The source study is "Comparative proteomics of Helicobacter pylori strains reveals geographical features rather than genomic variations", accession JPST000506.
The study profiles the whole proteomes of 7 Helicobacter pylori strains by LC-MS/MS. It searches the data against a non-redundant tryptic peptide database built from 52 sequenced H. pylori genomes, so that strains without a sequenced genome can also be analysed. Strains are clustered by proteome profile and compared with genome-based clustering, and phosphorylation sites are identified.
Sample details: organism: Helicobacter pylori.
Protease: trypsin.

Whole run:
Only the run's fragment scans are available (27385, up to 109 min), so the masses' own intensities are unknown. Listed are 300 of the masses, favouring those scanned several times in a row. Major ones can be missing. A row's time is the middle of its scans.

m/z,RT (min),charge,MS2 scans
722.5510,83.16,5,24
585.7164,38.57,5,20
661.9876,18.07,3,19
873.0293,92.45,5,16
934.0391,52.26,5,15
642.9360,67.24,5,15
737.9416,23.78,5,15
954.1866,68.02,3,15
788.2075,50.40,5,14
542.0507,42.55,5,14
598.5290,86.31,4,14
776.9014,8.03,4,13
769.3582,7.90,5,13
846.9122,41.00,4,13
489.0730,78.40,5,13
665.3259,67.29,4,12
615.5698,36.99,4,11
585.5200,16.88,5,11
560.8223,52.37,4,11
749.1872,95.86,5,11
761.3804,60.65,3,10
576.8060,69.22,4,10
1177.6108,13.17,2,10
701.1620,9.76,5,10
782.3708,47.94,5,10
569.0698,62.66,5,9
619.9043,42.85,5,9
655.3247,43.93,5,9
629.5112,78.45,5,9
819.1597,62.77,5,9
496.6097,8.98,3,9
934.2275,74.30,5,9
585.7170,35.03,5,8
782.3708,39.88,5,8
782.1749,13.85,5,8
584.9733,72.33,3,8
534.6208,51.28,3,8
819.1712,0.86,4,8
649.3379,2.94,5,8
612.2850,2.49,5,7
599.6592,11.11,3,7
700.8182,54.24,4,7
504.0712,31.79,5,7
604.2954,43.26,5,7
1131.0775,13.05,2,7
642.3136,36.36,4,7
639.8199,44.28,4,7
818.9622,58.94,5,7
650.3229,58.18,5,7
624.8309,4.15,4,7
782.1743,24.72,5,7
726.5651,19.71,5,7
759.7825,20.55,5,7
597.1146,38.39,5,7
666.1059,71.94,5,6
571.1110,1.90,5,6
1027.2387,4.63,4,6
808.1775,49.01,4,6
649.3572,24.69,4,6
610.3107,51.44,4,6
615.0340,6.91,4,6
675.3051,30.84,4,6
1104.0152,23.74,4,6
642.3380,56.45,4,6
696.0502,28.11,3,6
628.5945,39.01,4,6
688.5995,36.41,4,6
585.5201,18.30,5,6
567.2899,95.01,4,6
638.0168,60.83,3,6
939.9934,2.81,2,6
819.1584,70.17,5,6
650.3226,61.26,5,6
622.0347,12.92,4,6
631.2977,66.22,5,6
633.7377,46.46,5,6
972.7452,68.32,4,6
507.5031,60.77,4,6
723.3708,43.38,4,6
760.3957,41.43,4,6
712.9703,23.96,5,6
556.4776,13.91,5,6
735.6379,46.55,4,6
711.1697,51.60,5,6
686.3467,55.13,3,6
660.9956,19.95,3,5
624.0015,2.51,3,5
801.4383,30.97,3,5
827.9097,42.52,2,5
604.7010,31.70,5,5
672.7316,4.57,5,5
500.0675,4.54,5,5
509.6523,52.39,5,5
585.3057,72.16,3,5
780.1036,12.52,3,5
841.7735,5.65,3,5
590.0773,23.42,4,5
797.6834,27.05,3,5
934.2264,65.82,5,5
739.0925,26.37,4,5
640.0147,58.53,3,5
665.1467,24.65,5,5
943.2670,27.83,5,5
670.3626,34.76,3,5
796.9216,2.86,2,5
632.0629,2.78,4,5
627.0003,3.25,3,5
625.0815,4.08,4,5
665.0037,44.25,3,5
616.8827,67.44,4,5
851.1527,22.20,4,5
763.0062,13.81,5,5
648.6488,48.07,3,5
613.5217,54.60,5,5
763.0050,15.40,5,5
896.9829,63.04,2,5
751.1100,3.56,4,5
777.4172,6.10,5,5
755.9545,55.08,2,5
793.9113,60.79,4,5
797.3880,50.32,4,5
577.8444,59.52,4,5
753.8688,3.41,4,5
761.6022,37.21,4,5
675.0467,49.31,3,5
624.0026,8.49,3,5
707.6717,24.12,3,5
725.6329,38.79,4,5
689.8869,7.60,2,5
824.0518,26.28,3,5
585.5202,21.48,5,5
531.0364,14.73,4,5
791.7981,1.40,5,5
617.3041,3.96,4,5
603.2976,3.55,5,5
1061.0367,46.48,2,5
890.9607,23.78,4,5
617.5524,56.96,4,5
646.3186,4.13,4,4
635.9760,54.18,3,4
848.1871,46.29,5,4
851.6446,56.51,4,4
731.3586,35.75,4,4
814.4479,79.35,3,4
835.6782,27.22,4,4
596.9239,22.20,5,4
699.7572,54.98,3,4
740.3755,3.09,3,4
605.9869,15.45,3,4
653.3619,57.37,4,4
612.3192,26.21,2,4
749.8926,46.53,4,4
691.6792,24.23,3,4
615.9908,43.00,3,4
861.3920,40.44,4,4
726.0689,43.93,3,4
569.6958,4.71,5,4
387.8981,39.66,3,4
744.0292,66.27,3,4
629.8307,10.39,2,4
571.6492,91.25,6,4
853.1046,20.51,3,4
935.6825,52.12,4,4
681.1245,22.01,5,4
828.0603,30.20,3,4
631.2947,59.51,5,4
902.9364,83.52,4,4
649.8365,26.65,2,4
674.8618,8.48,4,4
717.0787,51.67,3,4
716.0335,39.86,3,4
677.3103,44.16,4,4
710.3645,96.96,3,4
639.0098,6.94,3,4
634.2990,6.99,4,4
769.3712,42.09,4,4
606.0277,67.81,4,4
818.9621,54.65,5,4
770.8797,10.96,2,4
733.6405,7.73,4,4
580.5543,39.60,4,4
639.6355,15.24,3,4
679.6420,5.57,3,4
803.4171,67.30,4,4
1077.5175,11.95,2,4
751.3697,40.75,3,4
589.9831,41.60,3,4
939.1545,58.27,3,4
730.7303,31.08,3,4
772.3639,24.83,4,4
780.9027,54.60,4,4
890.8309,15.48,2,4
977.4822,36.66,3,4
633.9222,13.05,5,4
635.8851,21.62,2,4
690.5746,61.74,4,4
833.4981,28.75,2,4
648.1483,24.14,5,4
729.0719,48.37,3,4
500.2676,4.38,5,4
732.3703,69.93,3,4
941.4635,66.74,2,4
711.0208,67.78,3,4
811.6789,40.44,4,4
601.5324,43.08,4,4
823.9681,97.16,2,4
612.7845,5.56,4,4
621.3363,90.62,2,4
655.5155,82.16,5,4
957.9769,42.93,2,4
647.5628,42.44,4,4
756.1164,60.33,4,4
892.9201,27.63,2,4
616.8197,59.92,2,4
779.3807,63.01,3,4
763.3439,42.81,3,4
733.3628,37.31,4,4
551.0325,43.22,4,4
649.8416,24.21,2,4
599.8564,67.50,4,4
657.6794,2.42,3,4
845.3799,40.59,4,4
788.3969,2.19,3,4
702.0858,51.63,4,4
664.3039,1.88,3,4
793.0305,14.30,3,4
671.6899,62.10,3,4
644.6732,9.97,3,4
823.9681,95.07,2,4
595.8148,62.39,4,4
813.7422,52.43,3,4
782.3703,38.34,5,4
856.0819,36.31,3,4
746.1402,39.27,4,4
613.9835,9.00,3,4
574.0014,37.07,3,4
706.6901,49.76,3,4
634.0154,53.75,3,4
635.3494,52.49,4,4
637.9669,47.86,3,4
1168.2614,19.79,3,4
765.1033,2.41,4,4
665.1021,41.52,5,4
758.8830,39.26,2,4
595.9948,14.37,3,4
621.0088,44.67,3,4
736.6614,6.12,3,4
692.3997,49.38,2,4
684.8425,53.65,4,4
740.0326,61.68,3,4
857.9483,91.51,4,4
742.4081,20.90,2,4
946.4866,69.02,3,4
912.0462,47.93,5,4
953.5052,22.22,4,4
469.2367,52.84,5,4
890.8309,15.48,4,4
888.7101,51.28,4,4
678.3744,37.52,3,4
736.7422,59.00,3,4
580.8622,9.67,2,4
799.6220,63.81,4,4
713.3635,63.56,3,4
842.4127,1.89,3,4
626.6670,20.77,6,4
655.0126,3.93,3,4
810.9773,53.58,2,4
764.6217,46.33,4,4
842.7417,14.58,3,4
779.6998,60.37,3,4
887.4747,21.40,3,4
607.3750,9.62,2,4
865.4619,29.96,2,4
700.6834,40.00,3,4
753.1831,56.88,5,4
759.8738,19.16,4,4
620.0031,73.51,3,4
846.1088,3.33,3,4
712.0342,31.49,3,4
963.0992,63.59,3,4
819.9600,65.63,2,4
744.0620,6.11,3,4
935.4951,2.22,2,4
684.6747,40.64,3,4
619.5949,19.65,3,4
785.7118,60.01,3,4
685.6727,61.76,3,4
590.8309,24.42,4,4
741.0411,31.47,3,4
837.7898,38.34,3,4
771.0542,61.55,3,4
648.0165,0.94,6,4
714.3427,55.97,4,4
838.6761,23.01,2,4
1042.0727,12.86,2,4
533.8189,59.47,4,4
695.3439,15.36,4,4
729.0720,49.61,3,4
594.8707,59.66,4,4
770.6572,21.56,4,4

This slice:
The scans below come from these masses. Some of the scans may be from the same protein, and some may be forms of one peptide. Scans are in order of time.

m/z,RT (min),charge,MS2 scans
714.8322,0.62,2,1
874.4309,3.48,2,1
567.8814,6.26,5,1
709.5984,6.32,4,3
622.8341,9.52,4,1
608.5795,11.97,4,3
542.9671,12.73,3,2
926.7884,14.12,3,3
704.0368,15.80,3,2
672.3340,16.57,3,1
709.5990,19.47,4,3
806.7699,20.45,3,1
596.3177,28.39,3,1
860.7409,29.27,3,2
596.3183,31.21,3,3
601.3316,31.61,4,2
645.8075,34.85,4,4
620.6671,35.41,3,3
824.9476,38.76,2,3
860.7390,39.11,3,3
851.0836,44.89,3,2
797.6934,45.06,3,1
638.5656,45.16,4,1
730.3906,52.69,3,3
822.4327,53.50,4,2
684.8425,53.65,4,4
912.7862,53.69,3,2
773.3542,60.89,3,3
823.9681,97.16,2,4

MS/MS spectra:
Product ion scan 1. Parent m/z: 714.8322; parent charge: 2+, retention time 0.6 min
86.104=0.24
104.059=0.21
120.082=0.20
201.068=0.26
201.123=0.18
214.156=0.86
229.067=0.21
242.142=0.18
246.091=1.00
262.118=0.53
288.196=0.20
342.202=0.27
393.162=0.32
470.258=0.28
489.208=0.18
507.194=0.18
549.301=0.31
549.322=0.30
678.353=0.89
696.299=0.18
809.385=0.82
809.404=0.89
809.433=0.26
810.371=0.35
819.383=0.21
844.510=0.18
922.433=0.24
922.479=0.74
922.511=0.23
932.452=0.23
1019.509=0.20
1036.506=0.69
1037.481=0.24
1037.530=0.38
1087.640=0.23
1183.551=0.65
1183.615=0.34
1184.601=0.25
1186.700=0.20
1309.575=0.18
Sequences that fit:
1) MNFNLMENFRL	very strong
Peak identities: 120.082 imm(F); 229.067 b2-NH3; 246.091 b2; 262.118 internal-NF; 393.162 b3; 507.194 b4; 549.322 y4; 678.353 y5; 809.404 y6; 922.479 y7; 1019.509 y8-NH3; 1036.506 y8; 1183.615 y9

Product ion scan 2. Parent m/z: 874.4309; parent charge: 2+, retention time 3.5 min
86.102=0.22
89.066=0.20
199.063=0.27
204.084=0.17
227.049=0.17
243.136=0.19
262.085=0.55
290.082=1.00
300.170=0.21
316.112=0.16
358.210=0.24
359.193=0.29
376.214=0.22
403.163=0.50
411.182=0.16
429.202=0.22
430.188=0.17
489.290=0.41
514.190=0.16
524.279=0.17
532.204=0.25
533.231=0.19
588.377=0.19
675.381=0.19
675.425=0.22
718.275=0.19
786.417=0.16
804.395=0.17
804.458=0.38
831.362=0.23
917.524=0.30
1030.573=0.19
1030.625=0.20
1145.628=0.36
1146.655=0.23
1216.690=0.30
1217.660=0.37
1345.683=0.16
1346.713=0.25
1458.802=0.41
Sequences that fit:
1) C(cam)ELEADLIESVLQTK	very strong
Peak identities: 243.136 internal-EL; 262.085 a2; 290.082 b2; 358.210 y3-H2O; 359.193 y3-NH3; 376.214 y3; 403.163 b3; 429.202 internal-LEAD; 514.190 b4-H2O; 532.204 b4; 588.377 y5; 718.275 b6; 804.458 y7; 831.362 b7; 917.524 y8; 1030.625 y9; 1145.628 y10; 1216.690 y11; 1458.802 y13

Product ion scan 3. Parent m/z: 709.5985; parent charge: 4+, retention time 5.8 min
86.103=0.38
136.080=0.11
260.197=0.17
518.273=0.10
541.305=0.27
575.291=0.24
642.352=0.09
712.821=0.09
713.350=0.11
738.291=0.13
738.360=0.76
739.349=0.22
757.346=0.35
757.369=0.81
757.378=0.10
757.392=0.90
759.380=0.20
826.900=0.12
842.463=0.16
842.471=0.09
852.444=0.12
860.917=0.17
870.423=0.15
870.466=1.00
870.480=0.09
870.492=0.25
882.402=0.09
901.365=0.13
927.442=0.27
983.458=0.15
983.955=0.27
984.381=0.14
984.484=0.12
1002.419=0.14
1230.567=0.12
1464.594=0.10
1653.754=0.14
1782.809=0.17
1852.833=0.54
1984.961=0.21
Sequences that fit:
1) VRLGDTDLIAEVEH(cam)DYTIYGEELK	moderate
2) VRLGDTDLIAEVE(cam)HDYTIYGEELK	very weak
Same sequence; the site is what is uncertain.
Peak identities (best match): 260.197 y2; 518.273 y4; 541.305 b5; 575.291 y5; 642.352 b6; 712.821 y11^2+; 738.360 y6; 757.378 b7; 826.900 y13^2+; 842.463 a8; 852.444 b8-H2O; 860.917 b15^2+; 870.466 b8; 882.402 y14-H2O^2+; 983.458 y16^2+; 983.955 b17-H2O^2+; 984.484 b17-NH3^2+; 1230.567 y10; 1852.833 y15; 1984.961 b17

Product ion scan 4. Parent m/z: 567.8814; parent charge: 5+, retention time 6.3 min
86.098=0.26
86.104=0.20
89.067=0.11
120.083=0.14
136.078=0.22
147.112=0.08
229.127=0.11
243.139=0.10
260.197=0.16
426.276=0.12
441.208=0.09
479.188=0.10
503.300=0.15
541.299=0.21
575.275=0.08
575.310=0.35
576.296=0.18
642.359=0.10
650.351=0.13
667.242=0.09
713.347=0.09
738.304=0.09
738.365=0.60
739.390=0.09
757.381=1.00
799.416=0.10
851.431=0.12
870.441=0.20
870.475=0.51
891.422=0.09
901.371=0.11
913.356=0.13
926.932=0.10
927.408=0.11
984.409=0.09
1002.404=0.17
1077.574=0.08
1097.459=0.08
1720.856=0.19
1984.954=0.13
Sequences that fit:
1) VRLGDTDLIAEVEH(cam)DYTIYGEELK	weak
2) VRLGDTDLIAE(cam)VEHDYTIYGEELK	very weak
3) VRLGDTDLIAEVE(cam)HDYTIYGEELK	very weak
4) VRLGDTDLIAEVEHD(cam)YTIYGEELK	very weak
Same sequence; the site is what is uncertain.
Peak identities (best match): 86.098 imm(L/I); 136.078 imm(Y); 147.112 y1; 260.197 y2; 426.276 b4; 541.299 b5; 575.310 y5; 642.359 b6; 738.365 y6; 757.381 b7; 870.475 b8; 891.422 y14^2+; 926.932 y15^2+; 1720.856 b15; 1984.954 b17

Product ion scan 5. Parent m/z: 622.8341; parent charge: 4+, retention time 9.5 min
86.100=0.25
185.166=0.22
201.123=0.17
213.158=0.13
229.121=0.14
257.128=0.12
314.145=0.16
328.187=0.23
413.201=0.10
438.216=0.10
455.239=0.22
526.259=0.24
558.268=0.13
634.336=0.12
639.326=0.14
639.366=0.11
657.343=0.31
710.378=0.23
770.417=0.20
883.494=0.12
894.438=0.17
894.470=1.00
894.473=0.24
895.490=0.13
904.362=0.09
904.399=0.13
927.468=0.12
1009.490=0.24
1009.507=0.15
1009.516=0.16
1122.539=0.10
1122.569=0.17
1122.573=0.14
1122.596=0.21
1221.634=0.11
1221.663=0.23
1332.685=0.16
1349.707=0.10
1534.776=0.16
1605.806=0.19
Sequences that fit:
1) IVDLSEIIANAQVIDPSALAH(cam)NK	moderate
Peak identities: 185.166 a2; 201.123 internal-LS; 213.158 b2; 314.145 internal-NAQ; 328.187 b3; 413.201 internal-IDPS; 438.216 y3-NH3; 455.239 y3; 639.326 b6-H2O; 639.366 y5; 657.343 b6; 770.417 b7; 894.473 y8; 1009.507 y9; 1122.596 y10; 1221.663 y11; 1332.685 y12-NH3; 1349.707 y12; 1534.776 y14; 1605.806 y15

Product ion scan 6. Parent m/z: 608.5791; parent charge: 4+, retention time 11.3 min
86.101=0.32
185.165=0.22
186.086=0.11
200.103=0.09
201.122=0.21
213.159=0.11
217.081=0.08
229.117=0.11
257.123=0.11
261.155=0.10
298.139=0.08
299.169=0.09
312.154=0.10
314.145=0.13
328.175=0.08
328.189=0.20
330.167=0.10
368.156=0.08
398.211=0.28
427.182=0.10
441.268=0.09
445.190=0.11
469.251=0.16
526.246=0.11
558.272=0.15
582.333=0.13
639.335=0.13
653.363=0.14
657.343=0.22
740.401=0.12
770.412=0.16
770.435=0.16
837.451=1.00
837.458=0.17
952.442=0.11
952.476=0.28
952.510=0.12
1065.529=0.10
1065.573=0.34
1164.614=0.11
Sequences that fit:
1) IVDLSEIIANAQVIDPSALAHNK	very strong
Peak identities: 185.165 a2; 186.086 internal-AN; 200.103 internal-AQ; 201.122 internal-LS; 213.159 b2; 217.081 internal-SE; 229.117 internal-DL; 257.123 internal-ANA; 261.155 y2; 299.169 internal-IAN; 312.154 internal-LSE-H2O; 314.145 internal-NAQ; 328.189 b3; 330.167 internal-LSE; 398.211 y3; 441.268 b4; 445.190 internal-DLSE; 469.251 y4; 582.333 y5; 639.335 b6-H2O; 653.363 y6; 657.343 b6; 740.401 y7; 770.435 b7; 837.458 y8; 952.476 y9; 952.510 y18^2+; 1065.573 y10; 1164.614 y11

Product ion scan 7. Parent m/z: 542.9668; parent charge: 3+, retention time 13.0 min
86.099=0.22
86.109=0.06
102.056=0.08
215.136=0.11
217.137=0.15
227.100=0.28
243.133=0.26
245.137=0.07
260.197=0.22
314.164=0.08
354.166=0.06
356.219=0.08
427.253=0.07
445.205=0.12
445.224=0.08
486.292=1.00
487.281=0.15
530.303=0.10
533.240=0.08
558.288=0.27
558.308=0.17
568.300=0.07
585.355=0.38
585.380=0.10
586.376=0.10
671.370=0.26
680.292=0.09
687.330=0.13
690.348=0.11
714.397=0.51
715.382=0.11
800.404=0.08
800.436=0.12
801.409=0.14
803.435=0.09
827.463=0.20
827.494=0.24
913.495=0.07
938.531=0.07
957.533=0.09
Sequences that fit:
1) MLEALLELEVPEIK	very strong
Peak identities: 215.136 internal-LE-CO; 217.137 a2; 227.100 internal-PE; 243.133 internal-LE; 260.197 y2; 427.253 internal-LEAL; 445.205 b4; 486.292 y4; 558.288 b5; 585.355 y5; 671.370 b6; 714.397 y6; 800.436 b7; 827.494 y7; 913.495 b8; 938.531 y8-H2O

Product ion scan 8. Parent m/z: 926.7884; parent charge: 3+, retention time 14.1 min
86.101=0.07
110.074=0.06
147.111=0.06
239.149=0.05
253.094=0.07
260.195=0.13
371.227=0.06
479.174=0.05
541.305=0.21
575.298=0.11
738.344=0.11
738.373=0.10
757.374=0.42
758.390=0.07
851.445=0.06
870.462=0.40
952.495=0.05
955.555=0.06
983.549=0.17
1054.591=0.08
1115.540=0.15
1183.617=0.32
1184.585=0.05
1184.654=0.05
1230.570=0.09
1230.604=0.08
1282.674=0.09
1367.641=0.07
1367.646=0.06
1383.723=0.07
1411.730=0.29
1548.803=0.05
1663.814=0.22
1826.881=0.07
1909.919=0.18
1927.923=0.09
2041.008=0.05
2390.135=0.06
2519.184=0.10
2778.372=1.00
Sequences that fit:
1) VRLGDTDLIAEVEHDYTIYGEELK	very strong
Peak identities: 147.111 y1; 239.149 b2-NH3; 260.195 y2; 371.227 y3-H2O; 479.174 internal-YGEE; 541.305 b5; 575.298 y5; 738.373 y6; 757.374 b7; 851.445 y7; 870.462 b8; 952.495 y8; 955.555 a9; 983.549 b9; 1054.591 b10; 1115.540 y9; 1183.617 b11; 1230.570 y10; 1282.674 b12; 1367.646 y11; 1411.730 b13; 1548.803 b14; 1663.814 b15; 1826.881 b16; 1909.919 b17-H2O; 1927.923 b17; 2041.008 b18; 2390.135 b21; 2519.184 b22; 2778.372 prec

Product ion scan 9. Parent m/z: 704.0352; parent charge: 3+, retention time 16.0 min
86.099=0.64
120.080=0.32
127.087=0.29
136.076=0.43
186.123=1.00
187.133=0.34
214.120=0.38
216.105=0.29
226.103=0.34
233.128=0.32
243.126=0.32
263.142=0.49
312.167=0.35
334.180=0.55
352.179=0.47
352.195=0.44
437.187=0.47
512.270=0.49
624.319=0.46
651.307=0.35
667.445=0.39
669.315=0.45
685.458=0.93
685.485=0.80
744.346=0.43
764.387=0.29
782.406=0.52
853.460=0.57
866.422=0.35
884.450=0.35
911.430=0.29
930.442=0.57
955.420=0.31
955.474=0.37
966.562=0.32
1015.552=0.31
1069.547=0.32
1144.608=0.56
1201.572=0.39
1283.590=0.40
Sequences that fit:
1) TPGLDGAGIALENYLLHDKI	weak
Peak identities: 86.099 imm(L/I); 136.076 imm(Y); 651.307 b8-H2O; 669.315 b8; 764.387 b9-H2O; 782.406 b9; 1015.552 y8; 1144.608 y9

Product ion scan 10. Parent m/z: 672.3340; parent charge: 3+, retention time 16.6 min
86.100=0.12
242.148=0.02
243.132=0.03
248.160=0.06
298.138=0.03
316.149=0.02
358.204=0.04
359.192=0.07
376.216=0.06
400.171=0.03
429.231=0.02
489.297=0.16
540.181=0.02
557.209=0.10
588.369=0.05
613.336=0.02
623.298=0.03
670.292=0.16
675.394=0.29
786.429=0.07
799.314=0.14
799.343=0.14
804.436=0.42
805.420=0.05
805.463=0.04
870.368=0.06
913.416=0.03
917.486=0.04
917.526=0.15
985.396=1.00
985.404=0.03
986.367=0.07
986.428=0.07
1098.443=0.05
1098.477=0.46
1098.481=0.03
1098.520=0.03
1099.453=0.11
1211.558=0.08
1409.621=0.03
Against scan 2, the neutral mass is about 267.13 Da heavier. Recurring here: that scan's y3, y5 and y8. Moved by the same mass: scan 2's b2 to 557.209 (b4 here), b3 to 670.292 (b5 here), b4 to 799.343 (b6 here), b6 to 985.404 (b8 here), b7 to 1098.481 (b9 here).
Sequences that fit:
1) (pyro)-QRC(cam)ELEADLIESVLQTK	very strong
Peak identities: 242.148 internal-LQ; 243.132 internal-EL; 248.160 y2; 298.138 internal-ESV-H2O; 316.149 internal-ESV; 358.204 y3-H2O; 359.192 y3-NH3; 376.216 y3; 400.171 b6^2+; 429.231 internal-IESV; 489.297 y4; 540.181 b4-NH3; 557.209 b4; 588.369 y5; 670.292 b5; 675.394 y6; 786.429 y7-H2O; 799.343 b6; 804.436 y7; 870.368 b7; 917.526 y8; 985.404 b8; 1098.481 b9; 1211.558 b10; 1409.621 b12-H2O

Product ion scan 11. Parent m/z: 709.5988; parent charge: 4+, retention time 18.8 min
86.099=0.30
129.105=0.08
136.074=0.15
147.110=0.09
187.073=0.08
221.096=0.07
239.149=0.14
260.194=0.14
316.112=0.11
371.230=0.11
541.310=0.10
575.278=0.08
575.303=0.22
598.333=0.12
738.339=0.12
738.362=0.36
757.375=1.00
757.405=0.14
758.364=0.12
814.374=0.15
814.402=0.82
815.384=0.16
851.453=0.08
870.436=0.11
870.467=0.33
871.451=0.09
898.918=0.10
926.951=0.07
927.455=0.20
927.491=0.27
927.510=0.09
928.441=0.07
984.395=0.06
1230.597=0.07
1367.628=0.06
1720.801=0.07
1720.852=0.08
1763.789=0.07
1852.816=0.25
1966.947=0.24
Sequences that fit: no peptide assigned

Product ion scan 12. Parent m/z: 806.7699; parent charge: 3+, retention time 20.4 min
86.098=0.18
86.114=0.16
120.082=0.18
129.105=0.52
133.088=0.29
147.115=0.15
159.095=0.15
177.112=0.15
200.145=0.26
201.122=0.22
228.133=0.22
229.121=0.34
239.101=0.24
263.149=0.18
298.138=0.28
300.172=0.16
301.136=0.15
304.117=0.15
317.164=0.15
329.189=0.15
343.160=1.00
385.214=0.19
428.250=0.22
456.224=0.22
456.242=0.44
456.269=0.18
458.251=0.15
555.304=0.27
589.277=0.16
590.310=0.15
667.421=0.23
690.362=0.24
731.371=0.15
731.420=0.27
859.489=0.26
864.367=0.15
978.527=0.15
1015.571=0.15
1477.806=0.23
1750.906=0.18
Sequences that fit:
1) (cam)-VADLVLWSPAFFGVKPNM(ox)IIK	weak
Peak identities: 86.098 imm(L/I); 120.082 imm(F); 129.105 a1; 147.115 y1; 228.133 b2; 343.160 b3; 428.250 a4; 456.242 b4; 555.304 b5; 731.420 y6; 859.489 y7; 1015.571 y9; 1477.806 y13; 1750.906 y15

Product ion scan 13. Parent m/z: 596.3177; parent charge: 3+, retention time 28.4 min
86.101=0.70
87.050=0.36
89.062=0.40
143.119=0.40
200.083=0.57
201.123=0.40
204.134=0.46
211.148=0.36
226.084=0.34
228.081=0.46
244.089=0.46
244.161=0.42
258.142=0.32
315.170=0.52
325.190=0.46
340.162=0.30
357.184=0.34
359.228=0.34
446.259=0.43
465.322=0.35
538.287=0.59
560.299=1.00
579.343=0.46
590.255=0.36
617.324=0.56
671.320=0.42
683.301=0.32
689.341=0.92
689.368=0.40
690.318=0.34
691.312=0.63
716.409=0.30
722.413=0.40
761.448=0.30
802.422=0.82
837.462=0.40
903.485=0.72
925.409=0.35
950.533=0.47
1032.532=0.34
Sequences that fit:
1) GINPLFLETLENLEK(cam)	very weak
Peak identities: 143.119 a2; 204.134 y1; 315.170 y2-H2O; 446.259 y3; 560.299 y4; 689.341 y5; 802.422 y6; 903.485 y7; 1032.532 y8

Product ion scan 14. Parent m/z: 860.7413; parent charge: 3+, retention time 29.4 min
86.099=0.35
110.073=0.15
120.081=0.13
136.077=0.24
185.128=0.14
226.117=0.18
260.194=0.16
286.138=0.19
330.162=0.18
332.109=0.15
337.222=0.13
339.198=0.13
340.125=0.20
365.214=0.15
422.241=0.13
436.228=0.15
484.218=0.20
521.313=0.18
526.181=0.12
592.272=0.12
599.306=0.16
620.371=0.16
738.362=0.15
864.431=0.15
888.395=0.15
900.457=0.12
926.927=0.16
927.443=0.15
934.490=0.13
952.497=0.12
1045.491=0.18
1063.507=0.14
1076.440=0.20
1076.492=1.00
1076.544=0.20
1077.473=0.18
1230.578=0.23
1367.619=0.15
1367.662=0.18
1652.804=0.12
Sequences that fit:
1) LGDTDLIAEVEH(cam)DYTIYGEELK	very weak
2) LGDTDLIAEVE(cam)HDYTIYGEELK	very weak
3) LGDTDLIAE(cam)VEHDYTIYGEELK	very weak
Same sequence; the site is what is uncertain.
Peak identities (best match): 136.077 imm(Y); 260.194 y2; 286.138 b3; 330.162 internal-TDL; 332.109 internal-DTD; 738.362 y6; 926.927 y15^2+; 934.490 y8-H2O; 952.497 y8; 1230.578 y10

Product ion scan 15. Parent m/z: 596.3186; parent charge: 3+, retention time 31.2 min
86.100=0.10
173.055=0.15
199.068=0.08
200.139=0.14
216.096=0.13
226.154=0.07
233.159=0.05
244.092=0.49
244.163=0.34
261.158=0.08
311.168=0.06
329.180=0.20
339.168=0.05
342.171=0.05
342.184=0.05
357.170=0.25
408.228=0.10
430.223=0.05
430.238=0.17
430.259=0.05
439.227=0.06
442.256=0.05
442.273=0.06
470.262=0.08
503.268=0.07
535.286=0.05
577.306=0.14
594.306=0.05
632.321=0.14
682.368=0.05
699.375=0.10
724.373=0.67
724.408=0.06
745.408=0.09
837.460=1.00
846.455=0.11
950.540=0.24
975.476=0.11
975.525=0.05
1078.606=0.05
Sequences that fit:
1) (cam)-GINPLFLETLENLEK	weak
Peak identities: 200.139 a2; 342.171 b3; 439.227 b4; 535.286 b5-NH3; 632.321 y5; 682.368 b6-NH3; 699.375 b6; 745.408 y6; 846.455 y7; 975.476 y8

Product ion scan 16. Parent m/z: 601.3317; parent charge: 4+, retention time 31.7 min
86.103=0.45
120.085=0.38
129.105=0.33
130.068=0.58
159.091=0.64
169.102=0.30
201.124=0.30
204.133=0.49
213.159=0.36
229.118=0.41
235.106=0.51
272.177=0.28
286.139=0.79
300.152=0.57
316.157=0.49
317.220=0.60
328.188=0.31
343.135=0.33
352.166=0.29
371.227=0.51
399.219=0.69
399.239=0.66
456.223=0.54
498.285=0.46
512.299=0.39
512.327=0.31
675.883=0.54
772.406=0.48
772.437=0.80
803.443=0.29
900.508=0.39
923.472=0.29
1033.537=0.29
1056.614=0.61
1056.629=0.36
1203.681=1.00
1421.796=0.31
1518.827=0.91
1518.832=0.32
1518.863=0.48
Sequences that fit: no peptide assigned

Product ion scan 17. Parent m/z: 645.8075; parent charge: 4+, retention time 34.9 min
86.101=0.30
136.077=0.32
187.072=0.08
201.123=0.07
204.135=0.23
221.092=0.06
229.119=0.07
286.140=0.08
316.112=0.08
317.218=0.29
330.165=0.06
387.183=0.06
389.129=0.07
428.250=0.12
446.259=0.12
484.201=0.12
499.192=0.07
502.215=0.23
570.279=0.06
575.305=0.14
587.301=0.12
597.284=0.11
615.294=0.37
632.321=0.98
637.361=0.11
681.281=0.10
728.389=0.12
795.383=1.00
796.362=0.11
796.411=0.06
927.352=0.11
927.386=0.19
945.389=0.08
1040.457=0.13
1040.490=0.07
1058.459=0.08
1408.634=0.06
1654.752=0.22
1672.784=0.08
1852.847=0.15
Sequences that fit: no confident match

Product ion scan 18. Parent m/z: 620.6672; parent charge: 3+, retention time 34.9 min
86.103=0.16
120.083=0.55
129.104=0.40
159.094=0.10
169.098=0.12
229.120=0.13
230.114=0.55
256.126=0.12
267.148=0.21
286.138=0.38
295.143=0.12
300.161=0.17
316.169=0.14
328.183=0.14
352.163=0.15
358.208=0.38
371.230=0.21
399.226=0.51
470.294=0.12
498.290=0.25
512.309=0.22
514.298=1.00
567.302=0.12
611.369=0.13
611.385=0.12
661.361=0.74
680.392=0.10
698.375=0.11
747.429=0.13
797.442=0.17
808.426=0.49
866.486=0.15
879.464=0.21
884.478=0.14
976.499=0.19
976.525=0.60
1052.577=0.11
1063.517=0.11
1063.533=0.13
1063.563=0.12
Sequences that fit:
1) VADLVLWSPAFFGVKPN	very strong
Peak identities: 120.083 imm(F); 159.094 imm(W); 169.098 internal-PA; 230.114 y2; 256.126 internal-SPA; 267.148 internal-FF-CO; 286.138 b3; 295.143 internal-FF; 328.183 internal-DLV; 352.163 internal-FFG; 358.208 y3; 371.230 a4; 399.226 b4; 470.294 a5; 498.290 b5; 514.298 y5; 611.369 b6; 661.361 y6; 797.442 b7; 808.426 y7; 866.486 b8-H2O; 879.464 y8; 884.478 b8; 976.525 y9; 1052.577 b10; 1063.563 y10

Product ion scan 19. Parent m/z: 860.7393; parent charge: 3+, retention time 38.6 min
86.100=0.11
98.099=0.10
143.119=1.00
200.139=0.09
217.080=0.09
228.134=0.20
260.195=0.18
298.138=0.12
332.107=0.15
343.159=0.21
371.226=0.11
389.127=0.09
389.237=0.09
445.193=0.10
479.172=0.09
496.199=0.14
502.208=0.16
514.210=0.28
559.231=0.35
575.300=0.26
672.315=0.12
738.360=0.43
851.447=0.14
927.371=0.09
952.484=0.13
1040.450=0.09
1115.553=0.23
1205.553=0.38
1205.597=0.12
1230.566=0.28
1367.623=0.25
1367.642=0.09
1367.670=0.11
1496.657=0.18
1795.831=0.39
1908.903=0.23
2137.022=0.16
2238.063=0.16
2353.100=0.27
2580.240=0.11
Relative to scan 8, the neutral mass is about 198.15 Da lighter. The peaks in common include scan 8's y2, y5, y6, y7, y8, y9, y10 and y11. Shifted by that mass: that scan's b5 to 343.159 (b3 here), b7 to 559.231 (b5 here), b8 to 672.315 (b6 here).
Sequences that fit:
1) (cam)-LGDTDLIAEVEHDYTIYGEELK	strong
Peak identities: 143.119 a1; 200.139 a2; 217.080 internal-DT; 228.134 b2; 260.195 y2; 332.107 internal-DTD; 343.159 b3; 371.226 y3-H2O; 389.127 internal-GDTD; 389.237 y3; 445.193 internal-DTDL; 479.172 internal-YGEE; 559.231 b5; 575.300 y5; 672.315 b6; 738.360 y6; 851.447 y7; 952.484 y8; 1115.553 y9; 1205.553 y21^2+; 1230.566 y10; 1367.642 y11; 1496.657 y12; 1795.831 y15; 1908.903 y16; 2137.022 y18; 2238.063 y19; 2353.100 y20

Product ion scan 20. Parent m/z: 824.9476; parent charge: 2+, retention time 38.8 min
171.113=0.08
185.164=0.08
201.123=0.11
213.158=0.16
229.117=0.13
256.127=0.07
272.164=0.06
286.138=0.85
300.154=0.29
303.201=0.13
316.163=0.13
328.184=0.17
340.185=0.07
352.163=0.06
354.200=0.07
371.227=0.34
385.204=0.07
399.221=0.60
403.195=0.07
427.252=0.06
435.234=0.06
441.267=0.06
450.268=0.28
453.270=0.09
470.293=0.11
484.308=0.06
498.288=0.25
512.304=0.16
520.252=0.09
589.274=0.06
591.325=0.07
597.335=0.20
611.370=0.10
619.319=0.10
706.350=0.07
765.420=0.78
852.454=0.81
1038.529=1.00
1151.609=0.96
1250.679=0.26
Compared with scan 18, this peptide measures about 211.10 Da lighter. Recurring here: that scan's b3, b4, b5 and b6. Moved by the same mass: that scan's y5 to 303.201 (y3 here), y6 to 450.268 (y4 here), y7 to 597.335 (y5 here), y9 to 765.420 (y7 here), y10 to 852.454 (y8 here).
Sequences that fit:
1) VADLVLWSPAFFGVK	very strong
Peak identities: 171.113 b2; 185.164 internal-LV-CO; 201.123 internal-DL-CO; 213.158 internal-LV; 229.117 internal-DL; 256.127 internal-SPA; 286.138 b3; 300.154 internal-ADL; 303.201 y3; 316.163 internal-PAF; 328.184 internal-DLV; 352.163 internal-FFG; 371.227 a4; 399.221 b4; 403.195 internal-SPAF; 441.267 internal-DLVL; 450.268 y4; 470.293 a5; 498.288 b5; 520.252 internal-PAFFG; 597.335 y5; 611.370 b6; 619.319 internal-PAFFGV; 765.420 y7; 852.454 y8; 1038.529 y9; 1151.609 y10; 1250.679 y11

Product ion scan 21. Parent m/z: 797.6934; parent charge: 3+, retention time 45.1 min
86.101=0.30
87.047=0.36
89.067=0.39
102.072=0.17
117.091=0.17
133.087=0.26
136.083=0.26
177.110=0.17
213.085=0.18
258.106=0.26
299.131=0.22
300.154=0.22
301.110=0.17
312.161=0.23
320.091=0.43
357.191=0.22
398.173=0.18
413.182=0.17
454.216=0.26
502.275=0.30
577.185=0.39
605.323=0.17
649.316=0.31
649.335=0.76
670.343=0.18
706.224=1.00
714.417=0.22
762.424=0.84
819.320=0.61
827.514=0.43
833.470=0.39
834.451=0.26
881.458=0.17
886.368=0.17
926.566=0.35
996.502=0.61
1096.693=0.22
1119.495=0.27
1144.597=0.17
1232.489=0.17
Sequences that fit:
1) (cam)-M(ox)DEQELINEGYYAIFGAAGAR	weak
Peak identities: 258.106 internal-EQ; 320.091 b2; 357.191 y4-NH3; 398.173 internal-YYA; 502.275 y6; 577.185 b4; 649.335 y7; 706.224 b5; 762.424 y8; 819.320 b6; 833.470 y9; 1232.489 b10

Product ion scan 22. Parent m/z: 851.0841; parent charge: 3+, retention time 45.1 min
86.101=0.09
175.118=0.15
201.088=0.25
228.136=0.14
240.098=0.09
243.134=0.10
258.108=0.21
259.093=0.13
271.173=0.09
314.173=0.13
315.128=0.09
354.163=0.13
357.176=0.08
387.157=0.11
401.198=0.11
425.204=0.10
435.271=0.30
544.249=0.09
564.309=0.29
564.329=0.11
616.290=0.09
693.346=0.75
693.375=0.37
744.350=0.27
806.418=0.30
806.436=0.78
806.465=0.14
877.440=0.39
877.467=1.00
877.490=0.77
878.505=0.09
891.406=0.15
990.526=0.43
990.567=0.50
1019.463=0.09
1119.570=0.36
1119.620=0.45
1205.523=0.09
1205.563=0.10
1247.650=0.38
Sequences that fit:
1) AELSSQQFQGEVQELAIEEFLR	very strong
Peak identities: 175.118 y1; 201.088 b2; 240.098 internal-QE-H2O; 243.134 internal-EL; 258.108 internal-QE; 259.093 internal-EE; 271.173 y2-NH3; 314.173 b3; 315.128 internal-QGE; 357.176 internal-EVQ; 401.198 b4; 435.271 y3; 564.309 y4; 616.290 b6; 693.346 y5; 744.350 b7; 806.436 y6; 877.467 y7; 891.406 b8; 990.567 y8; 1019.463 b9; 1119.570 y19^2+; 1119.620 y9; 1205.563 b11; 1247.650 y10

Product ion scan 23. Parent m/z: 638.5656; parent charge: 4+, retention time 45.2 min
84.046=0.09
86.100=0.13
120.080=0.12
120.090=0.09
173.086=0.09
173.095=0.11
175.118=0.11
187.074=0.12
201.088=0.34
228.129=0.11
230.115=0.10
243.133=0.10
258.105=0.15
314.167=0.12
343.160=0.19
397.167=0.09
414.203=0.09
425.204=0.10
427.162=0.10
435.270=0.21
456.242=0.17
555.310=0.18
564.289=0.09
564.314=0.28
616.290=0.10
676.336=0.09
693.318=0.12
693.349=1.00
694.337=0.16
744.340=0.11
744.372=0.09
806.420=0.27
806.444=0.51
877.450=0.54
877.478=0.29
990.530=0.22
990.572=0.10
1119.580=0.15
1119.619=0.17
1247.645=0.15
The same neutral mass as scan 22, at another charge and at about the same time. Shared peaks include that scan's y3, y4, y5, y6, y7, y8, y9 and y10.
Sequences that fit:
1) AELSSQQFQGEVQELAIEEFLR	very strong
Peak identities: 84.046 imm(E-H2O); 120.080 imm(F); 173.095 a2; 175.118 y1; 201.088 b2; 243.133 internal-EL; 314.167 b3; 435.270 y3; 564.314 y4; 616.290 b6; 676.336 y5-NH3; 693.349 y5; 744.340 b7; 806.444 y6; 877.478 y7; 990.572 y8; 1119.619 y9; 1247.645 y10

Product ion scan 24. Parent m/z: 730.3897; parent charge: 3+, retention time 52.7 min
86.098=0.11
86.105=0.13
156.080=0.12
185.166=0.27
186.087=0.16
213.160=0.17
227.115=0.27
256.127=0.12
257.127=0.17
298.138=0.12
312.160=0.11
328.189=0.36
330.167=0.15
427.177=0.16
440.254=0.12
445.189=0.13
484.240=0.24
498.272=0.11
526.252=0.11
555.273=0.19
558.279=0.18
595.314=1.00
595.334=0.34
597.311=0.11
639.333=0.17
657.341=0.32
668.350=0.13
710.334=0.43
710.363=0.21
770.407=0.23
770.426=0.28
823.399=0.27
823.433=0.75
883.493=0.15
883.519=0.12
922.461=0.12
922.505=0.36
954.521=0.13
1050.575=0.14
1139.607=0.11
Compared with scan 6, this peptide measures about 242.14 Da lighter. Recurring here: that scan's b2, b3, b6 and b7. Moved by the same mass: that scan's y4 to 227.115 (y2 here), y7 to 498.272 (y5 here), y8 to 595.314 (y6 here), y9 to 710.334 (y7 here), y10 to 823.433 (y8 here).
Sequences that fit:
1) IVDLSEIIANAQVIDPSALAH	very strong
Peak identities: 86.098 imm(L/I); 185.166 a2; 186.087 internal-AN; 213.160 b2; 227.115 y2; 257.127 internal-ANA; 312.160 internal-LSE-H2O; 328.189 b3; 330.167 internal-LSE; 440.254 internal-PSALA; 498.272 y5; 595.314 y6; 639.333 b6-H2O; 657.341 b6; 710.334 y7; 770.426 b7; 823.433 y8; 883.519 b8; 922.505 y9; 1050.575 y10

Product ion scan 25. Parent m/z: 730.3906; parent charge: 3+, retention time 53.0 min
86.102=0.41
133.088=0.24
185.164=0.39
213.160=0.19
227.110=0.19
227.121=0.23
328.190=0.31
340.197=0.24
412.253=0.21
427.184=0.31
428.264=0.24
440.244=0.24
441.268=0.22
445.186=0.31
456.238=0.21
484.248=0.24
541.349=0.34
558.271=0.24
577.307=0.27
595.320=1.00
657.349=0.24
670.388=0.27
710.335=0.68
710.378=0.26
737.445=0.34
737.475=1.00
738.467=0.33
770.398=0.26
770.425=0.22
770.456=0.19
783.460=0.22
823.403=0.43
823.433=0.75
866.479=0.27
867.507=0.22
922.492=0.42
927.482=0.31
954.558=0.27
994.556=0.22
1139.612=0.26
The same precursor as scan 24 and at about the same time. Recurring here: that scan's b3, b6, b7, y2, y6, y7, y8 and y9.
Sequences that fit:
1) IVDLSEIIANAQVIDPSALAH	very strong
Peak identities: 185.164 a2; 213.160 b2; 227.110 y2; 328.190 b3; 340.197 y3; 412.253 internal-IIAN; 441.268 b4; 577.307 y6-H2O; 595.320 y6; 657.349 b6; 710.335 y7; 710.378 y14^2+; 770.425 b7; 823.433 y8; 922.492 y9; 954.558 b9; 1139.612 b11

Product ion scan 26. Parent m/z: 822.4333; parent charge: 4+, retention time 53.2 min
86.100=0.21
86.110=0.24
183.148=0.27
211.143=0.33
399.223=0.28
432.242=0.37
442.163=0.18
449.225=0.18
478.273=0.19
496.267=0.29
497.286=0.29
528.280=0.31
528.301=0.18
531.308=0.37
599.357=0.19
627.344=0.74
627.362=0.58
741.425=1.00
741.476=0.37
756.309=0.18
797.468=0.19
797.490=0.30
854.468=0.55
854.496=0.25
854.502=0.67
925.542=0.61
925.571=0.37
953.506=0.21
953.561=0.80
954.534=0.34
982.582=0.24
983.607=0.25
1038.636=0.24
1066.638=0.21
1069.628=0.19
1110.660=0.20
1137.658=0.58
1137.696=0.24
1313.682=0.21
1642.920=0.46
Sequences that fit:
1) (cam)-RSGGIVIGGVIAPIFFATC(cam)EDSGALPIVADVK	very weak
Peak identities: 399.223 internal-IVAD; 432.242 y4; 528.280 b5; 531.308 y5; 627.362 b6; 797.468 b8; 854.496 b9; 925.571 y9; 953.561 b10; 982.582 y10; 1038.636 a11; 1066.638 b11; 1069.628 y11; 1137.658 b12; 1313.682 y13

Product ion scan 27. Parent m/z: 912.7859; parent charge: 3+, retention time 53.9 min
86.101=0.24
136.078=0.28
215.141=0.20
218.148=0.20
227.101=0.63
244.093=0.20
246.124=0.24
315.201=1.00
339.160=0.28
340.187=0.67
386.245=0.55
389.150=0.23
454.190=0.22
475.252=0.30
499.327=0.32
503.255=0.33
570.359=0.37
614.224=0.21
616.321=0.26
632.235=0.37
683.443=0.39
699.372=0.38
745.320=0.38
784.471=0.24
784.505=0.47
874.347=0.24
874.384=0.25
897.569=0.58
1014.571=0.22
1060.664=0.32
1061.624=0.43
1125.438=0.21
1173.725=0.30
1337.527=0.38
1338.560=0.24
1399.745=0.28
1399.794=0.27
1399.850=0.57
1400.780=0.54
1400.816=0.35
Sequences that fit:
1) ENIDC(cam)IEYSNVPEIYITLALAPAK	very strong
Peak identities: 136.078 imm(Y); 215.141 internal-IT; 218.148 y2; 227.101 internal-PE; 244.093 b2; 315.201 y3; 339.160 b3-H2O; 340.187 internal-PEI; 386.245 y4; 389.150 internal-IDC(cam); 454.190 b4-H2O; 499.327 y5; 570.359 y6; 614.224 b5-H2O; 632.235 b5; 683.443 y7; 745.320 b6; 784.505 y8; 874.347 b7; 897.569 y9; 1173.725 y11; 1399.794 y13

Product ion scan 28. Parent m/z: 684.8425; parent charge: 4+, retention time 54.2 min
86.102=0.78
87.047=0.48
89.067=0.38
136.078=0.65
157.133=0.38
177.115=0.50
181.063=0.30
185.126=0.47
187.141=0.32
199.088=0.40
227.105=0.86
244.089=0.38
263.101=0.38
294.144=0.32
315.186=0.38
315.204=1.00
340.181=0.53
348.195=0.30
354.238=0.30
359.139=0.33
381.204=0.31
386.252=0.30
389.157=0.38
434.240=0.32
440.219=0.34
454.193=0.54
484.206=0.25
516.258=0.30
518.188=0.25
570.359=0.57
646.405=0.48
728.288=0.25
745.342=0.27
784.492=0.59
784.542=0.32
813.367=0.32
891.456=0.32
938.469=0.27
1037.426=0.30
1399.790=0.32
The same neutral mass as scan 27, at another charge and at about the same time. Recurring here: scan 27's b2, y3, y6 and y8.
Sequences that fit:
1) ENIDC(cam)IEYSNVPEIYITLALAPAK	weak
Peak identities: 136.078 imm(Y); 244.089 b2; 315.204 y3; 454.193 b4-H2O; 518.188 internal-DC(cam)IE; 570.359 y6; 728.288 b6-NH3; 784.492 y8; 1037.426 b8

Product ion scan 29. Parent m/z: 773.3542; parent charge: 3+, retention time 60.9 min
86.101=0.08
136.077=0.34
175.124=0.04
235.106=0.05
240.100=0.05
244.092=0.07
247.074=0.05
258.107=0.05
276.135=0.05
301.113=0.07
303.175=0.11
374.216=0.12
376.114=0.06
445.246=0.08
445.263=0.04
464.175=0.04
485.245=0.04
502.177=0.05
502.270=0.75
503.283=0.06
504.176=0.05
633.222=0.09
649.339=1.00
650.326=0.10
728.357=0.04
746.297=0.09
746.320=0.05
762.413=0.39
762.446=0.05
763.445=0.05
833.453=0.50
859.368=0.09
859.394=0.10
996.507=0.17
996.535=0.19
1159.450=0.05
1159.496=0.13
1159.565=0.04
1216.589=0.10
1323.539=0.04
Sequences that fit:
1) MDEQELINEGYYAIFGAAGAR	very strong
Peak identities: 136.077 imm(Y); 235.106 internal-YA; 244.092 internal-NE; 247.074 b2; 258.107 internal-EQ; 276.135 internal-FGA; 301.113 internal-NEG; 303.175 y3; 374.216 y4; 376.114 b3; 445.246 y5; 464.175 internal-NEGY; 485.245 y6-NH3; 502.177 internal-DEQE; 502.270 y6; 504.176 b4; 633.222 b5; 649.339 y7; 746.297 b6; 762.413 y8; 833.453 y9; 859.394 b7; 996.535 y10; 1159.496 b10; 1159.565 y11; 1216.589 y12

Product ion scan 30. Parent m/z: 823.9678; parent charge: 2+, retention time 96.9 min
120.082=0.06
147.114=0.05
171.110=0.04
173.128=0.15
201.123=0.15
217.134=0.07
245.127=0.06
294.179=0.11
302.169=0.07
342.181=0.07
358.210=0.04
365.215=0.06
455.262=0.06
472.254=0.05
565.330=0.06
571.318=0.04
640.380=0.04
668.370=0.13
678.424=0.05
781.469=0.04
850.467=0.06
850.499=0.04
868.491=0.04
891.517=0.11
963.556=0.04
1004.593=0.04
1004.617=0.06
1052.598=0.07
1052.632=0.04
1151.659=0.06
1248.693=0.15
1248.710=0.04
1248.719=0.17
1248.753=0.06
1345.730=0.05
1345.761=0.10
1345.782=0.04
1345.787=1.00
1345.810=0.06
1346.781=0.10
Sequences that fit:
1) SLTPPFLNVLSLAFK	very strong
Peak identities: 120.082 imm(F); 147.114 y1; 173.128 a2; 201.123 b2; 217.134 internal-PF-CO; 245.127 internal-PF; 294.179 y2; 302.169 b3; 342.181 internal-PPF; 358.210 internal-PFL; 365.215 y3; 455.262 internal-PPFL; 472.254 internal-PFLN; 565.330 y5; 571.318 internal-PFLNV; 668.370 internal-PPFLNV; 678.424 y6; 891.517 y8; 1004.617 y9; 1151.659 b11-H2O; 1248.719 y11; 1345.787 y12; 1346.781 y12 isotope

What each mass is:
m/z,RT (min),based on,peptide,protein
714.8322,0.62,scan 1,MNFNLMENFRL,acnB
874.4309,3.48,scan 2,C(cam)ELEADLIESVLQTK,ackA
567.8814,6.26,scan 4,VRLGDTDLIAEVEH(cam)DYTIYGEELK (only a guess),"ureB, if the peptide is right"
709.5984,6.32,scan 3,VRLGDTDLIAEVEH(cam)DYTIYGEELK (uncertain),"ureB, if the peptide is right"
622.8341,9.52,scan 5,IVDLSEIIANAQVIDPSALAH(cam)NK (uncertain),"a variant or close relative of greA, if the peptide is right"
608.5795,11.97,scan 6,IVDLSEIIANAQVIDPSALAHNK,a variant or close relative of greA
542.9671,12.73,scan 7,MLEALLELEVPEIK,nusA
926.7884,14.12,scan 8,VRLGDTDLIAEVEHDYTIYGEELK,ureB
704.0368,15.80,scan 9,TPGLDGAGIALENYLLHDKI (uncertain),"glk, if the peptide is right"
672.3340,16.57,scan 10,(pyro)-QRC(cam)ELEADLIESVLQTK,ackA
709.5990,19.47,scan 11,unknown,-
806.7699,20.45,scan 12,(cam)-VADLVLWSPAFFGVKPNM(ox)IIK (only a guess),"ureB, if the peptide is right"
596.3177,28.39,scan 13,GINPLFLETLENLEK(cam) (only a guess),"edd, if the peptide is right"
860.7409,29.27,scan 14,LGDTDLIAEVEH(cam)DYTIYGEELK (only a guess),"ureB, if the peptide is right"
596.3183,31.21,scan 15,(cam)-GINPLFLETLENLEK (only a guess),"edd, if the peptide is right"
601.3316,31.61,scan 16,unknown,-
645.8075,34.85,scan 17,unknown,-
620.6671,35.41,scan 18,VADLVLWSPAFFGVKPN,ureB
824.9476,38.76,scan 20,VADLVLWSPAFFGVK,ureB
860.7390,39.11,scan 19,(cam)-LGDTDLIAEVEHDYTIYGEELK,ureB
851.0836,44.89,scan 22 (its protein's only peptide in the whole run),AELSSQQFQGEVQELAIEEFLR,a variant or close relative of DUF2130 domain-containing protein (A0A7K1P1I7) (rests on one peptide)
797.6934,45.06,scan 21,(cam)-M(ox)DEQELINEGYYAIFGAAGAR (only a guess),"acnB, if the peptide is right"
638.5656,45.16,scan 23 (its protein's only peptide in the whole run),AELSSQQFQGEVQELAIEEFLR,a variant or close relative of DUF2130 domain-containing protein (A0A7K1P1I7) (rests on one peptide)
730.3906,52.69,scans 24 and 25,IVDLSEIIANAQVIDPSALAH,a variant or close relative of greA
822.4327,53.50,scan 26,(cam)-RSGGIVIGGVIAPIFFATC(cam)EDSGALPIVADVK (only a guess),"acnB, if the peptide is right"
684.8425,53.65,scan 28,ENIDC(cam)IEYSNVPEIYITLALAPAK (uncertain),"nusA, if the peptide is right"
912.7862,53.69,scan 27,ENIDC(cam)IEYSNVPEIYITLALAPAK,nusA
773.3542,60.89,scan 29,MDEQELINEGYYAIFGAAGAR,acnB
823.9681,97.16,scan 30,SLTPPFLNVLSLAFK,Uncharacterized protein (A0A1V3AR19)

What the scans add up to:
- Scans 1 and 29: 2 peptides of Aconitate hydratase B (acnB, P56418). These scans cover residues 740-760 and 842-852 of its 852 residues. Scans 21 and 26 may belong here too.
- Scans 2 and 10: 2 peptides of Acetate kinase (ackA, A0A7K1P1C7). These scans cover residues 15-31 of its 514 residues.
- Scans 6, 24 and 25: 2 peptides of Transcription elongation factor GreA (greA, P64275) or of its close relatives. Scan 5 may belong here too.
- Scans 7 and 27: 2 peptides of Transcription termination/antitermination protein NusA (nusA, Q9ZJA6). These scans cover residues 207-220 and 272-295 of its 395 residues. Scan 28 may belong here too.
- Scans 8, 18, 19 and 20: 4 peptides of Urease subunit beta (ureB, P69996). These scans cover residues 21-44 and 431-447 of its 569 residues. Scans 3, 4, 12 and 14 may belong here too.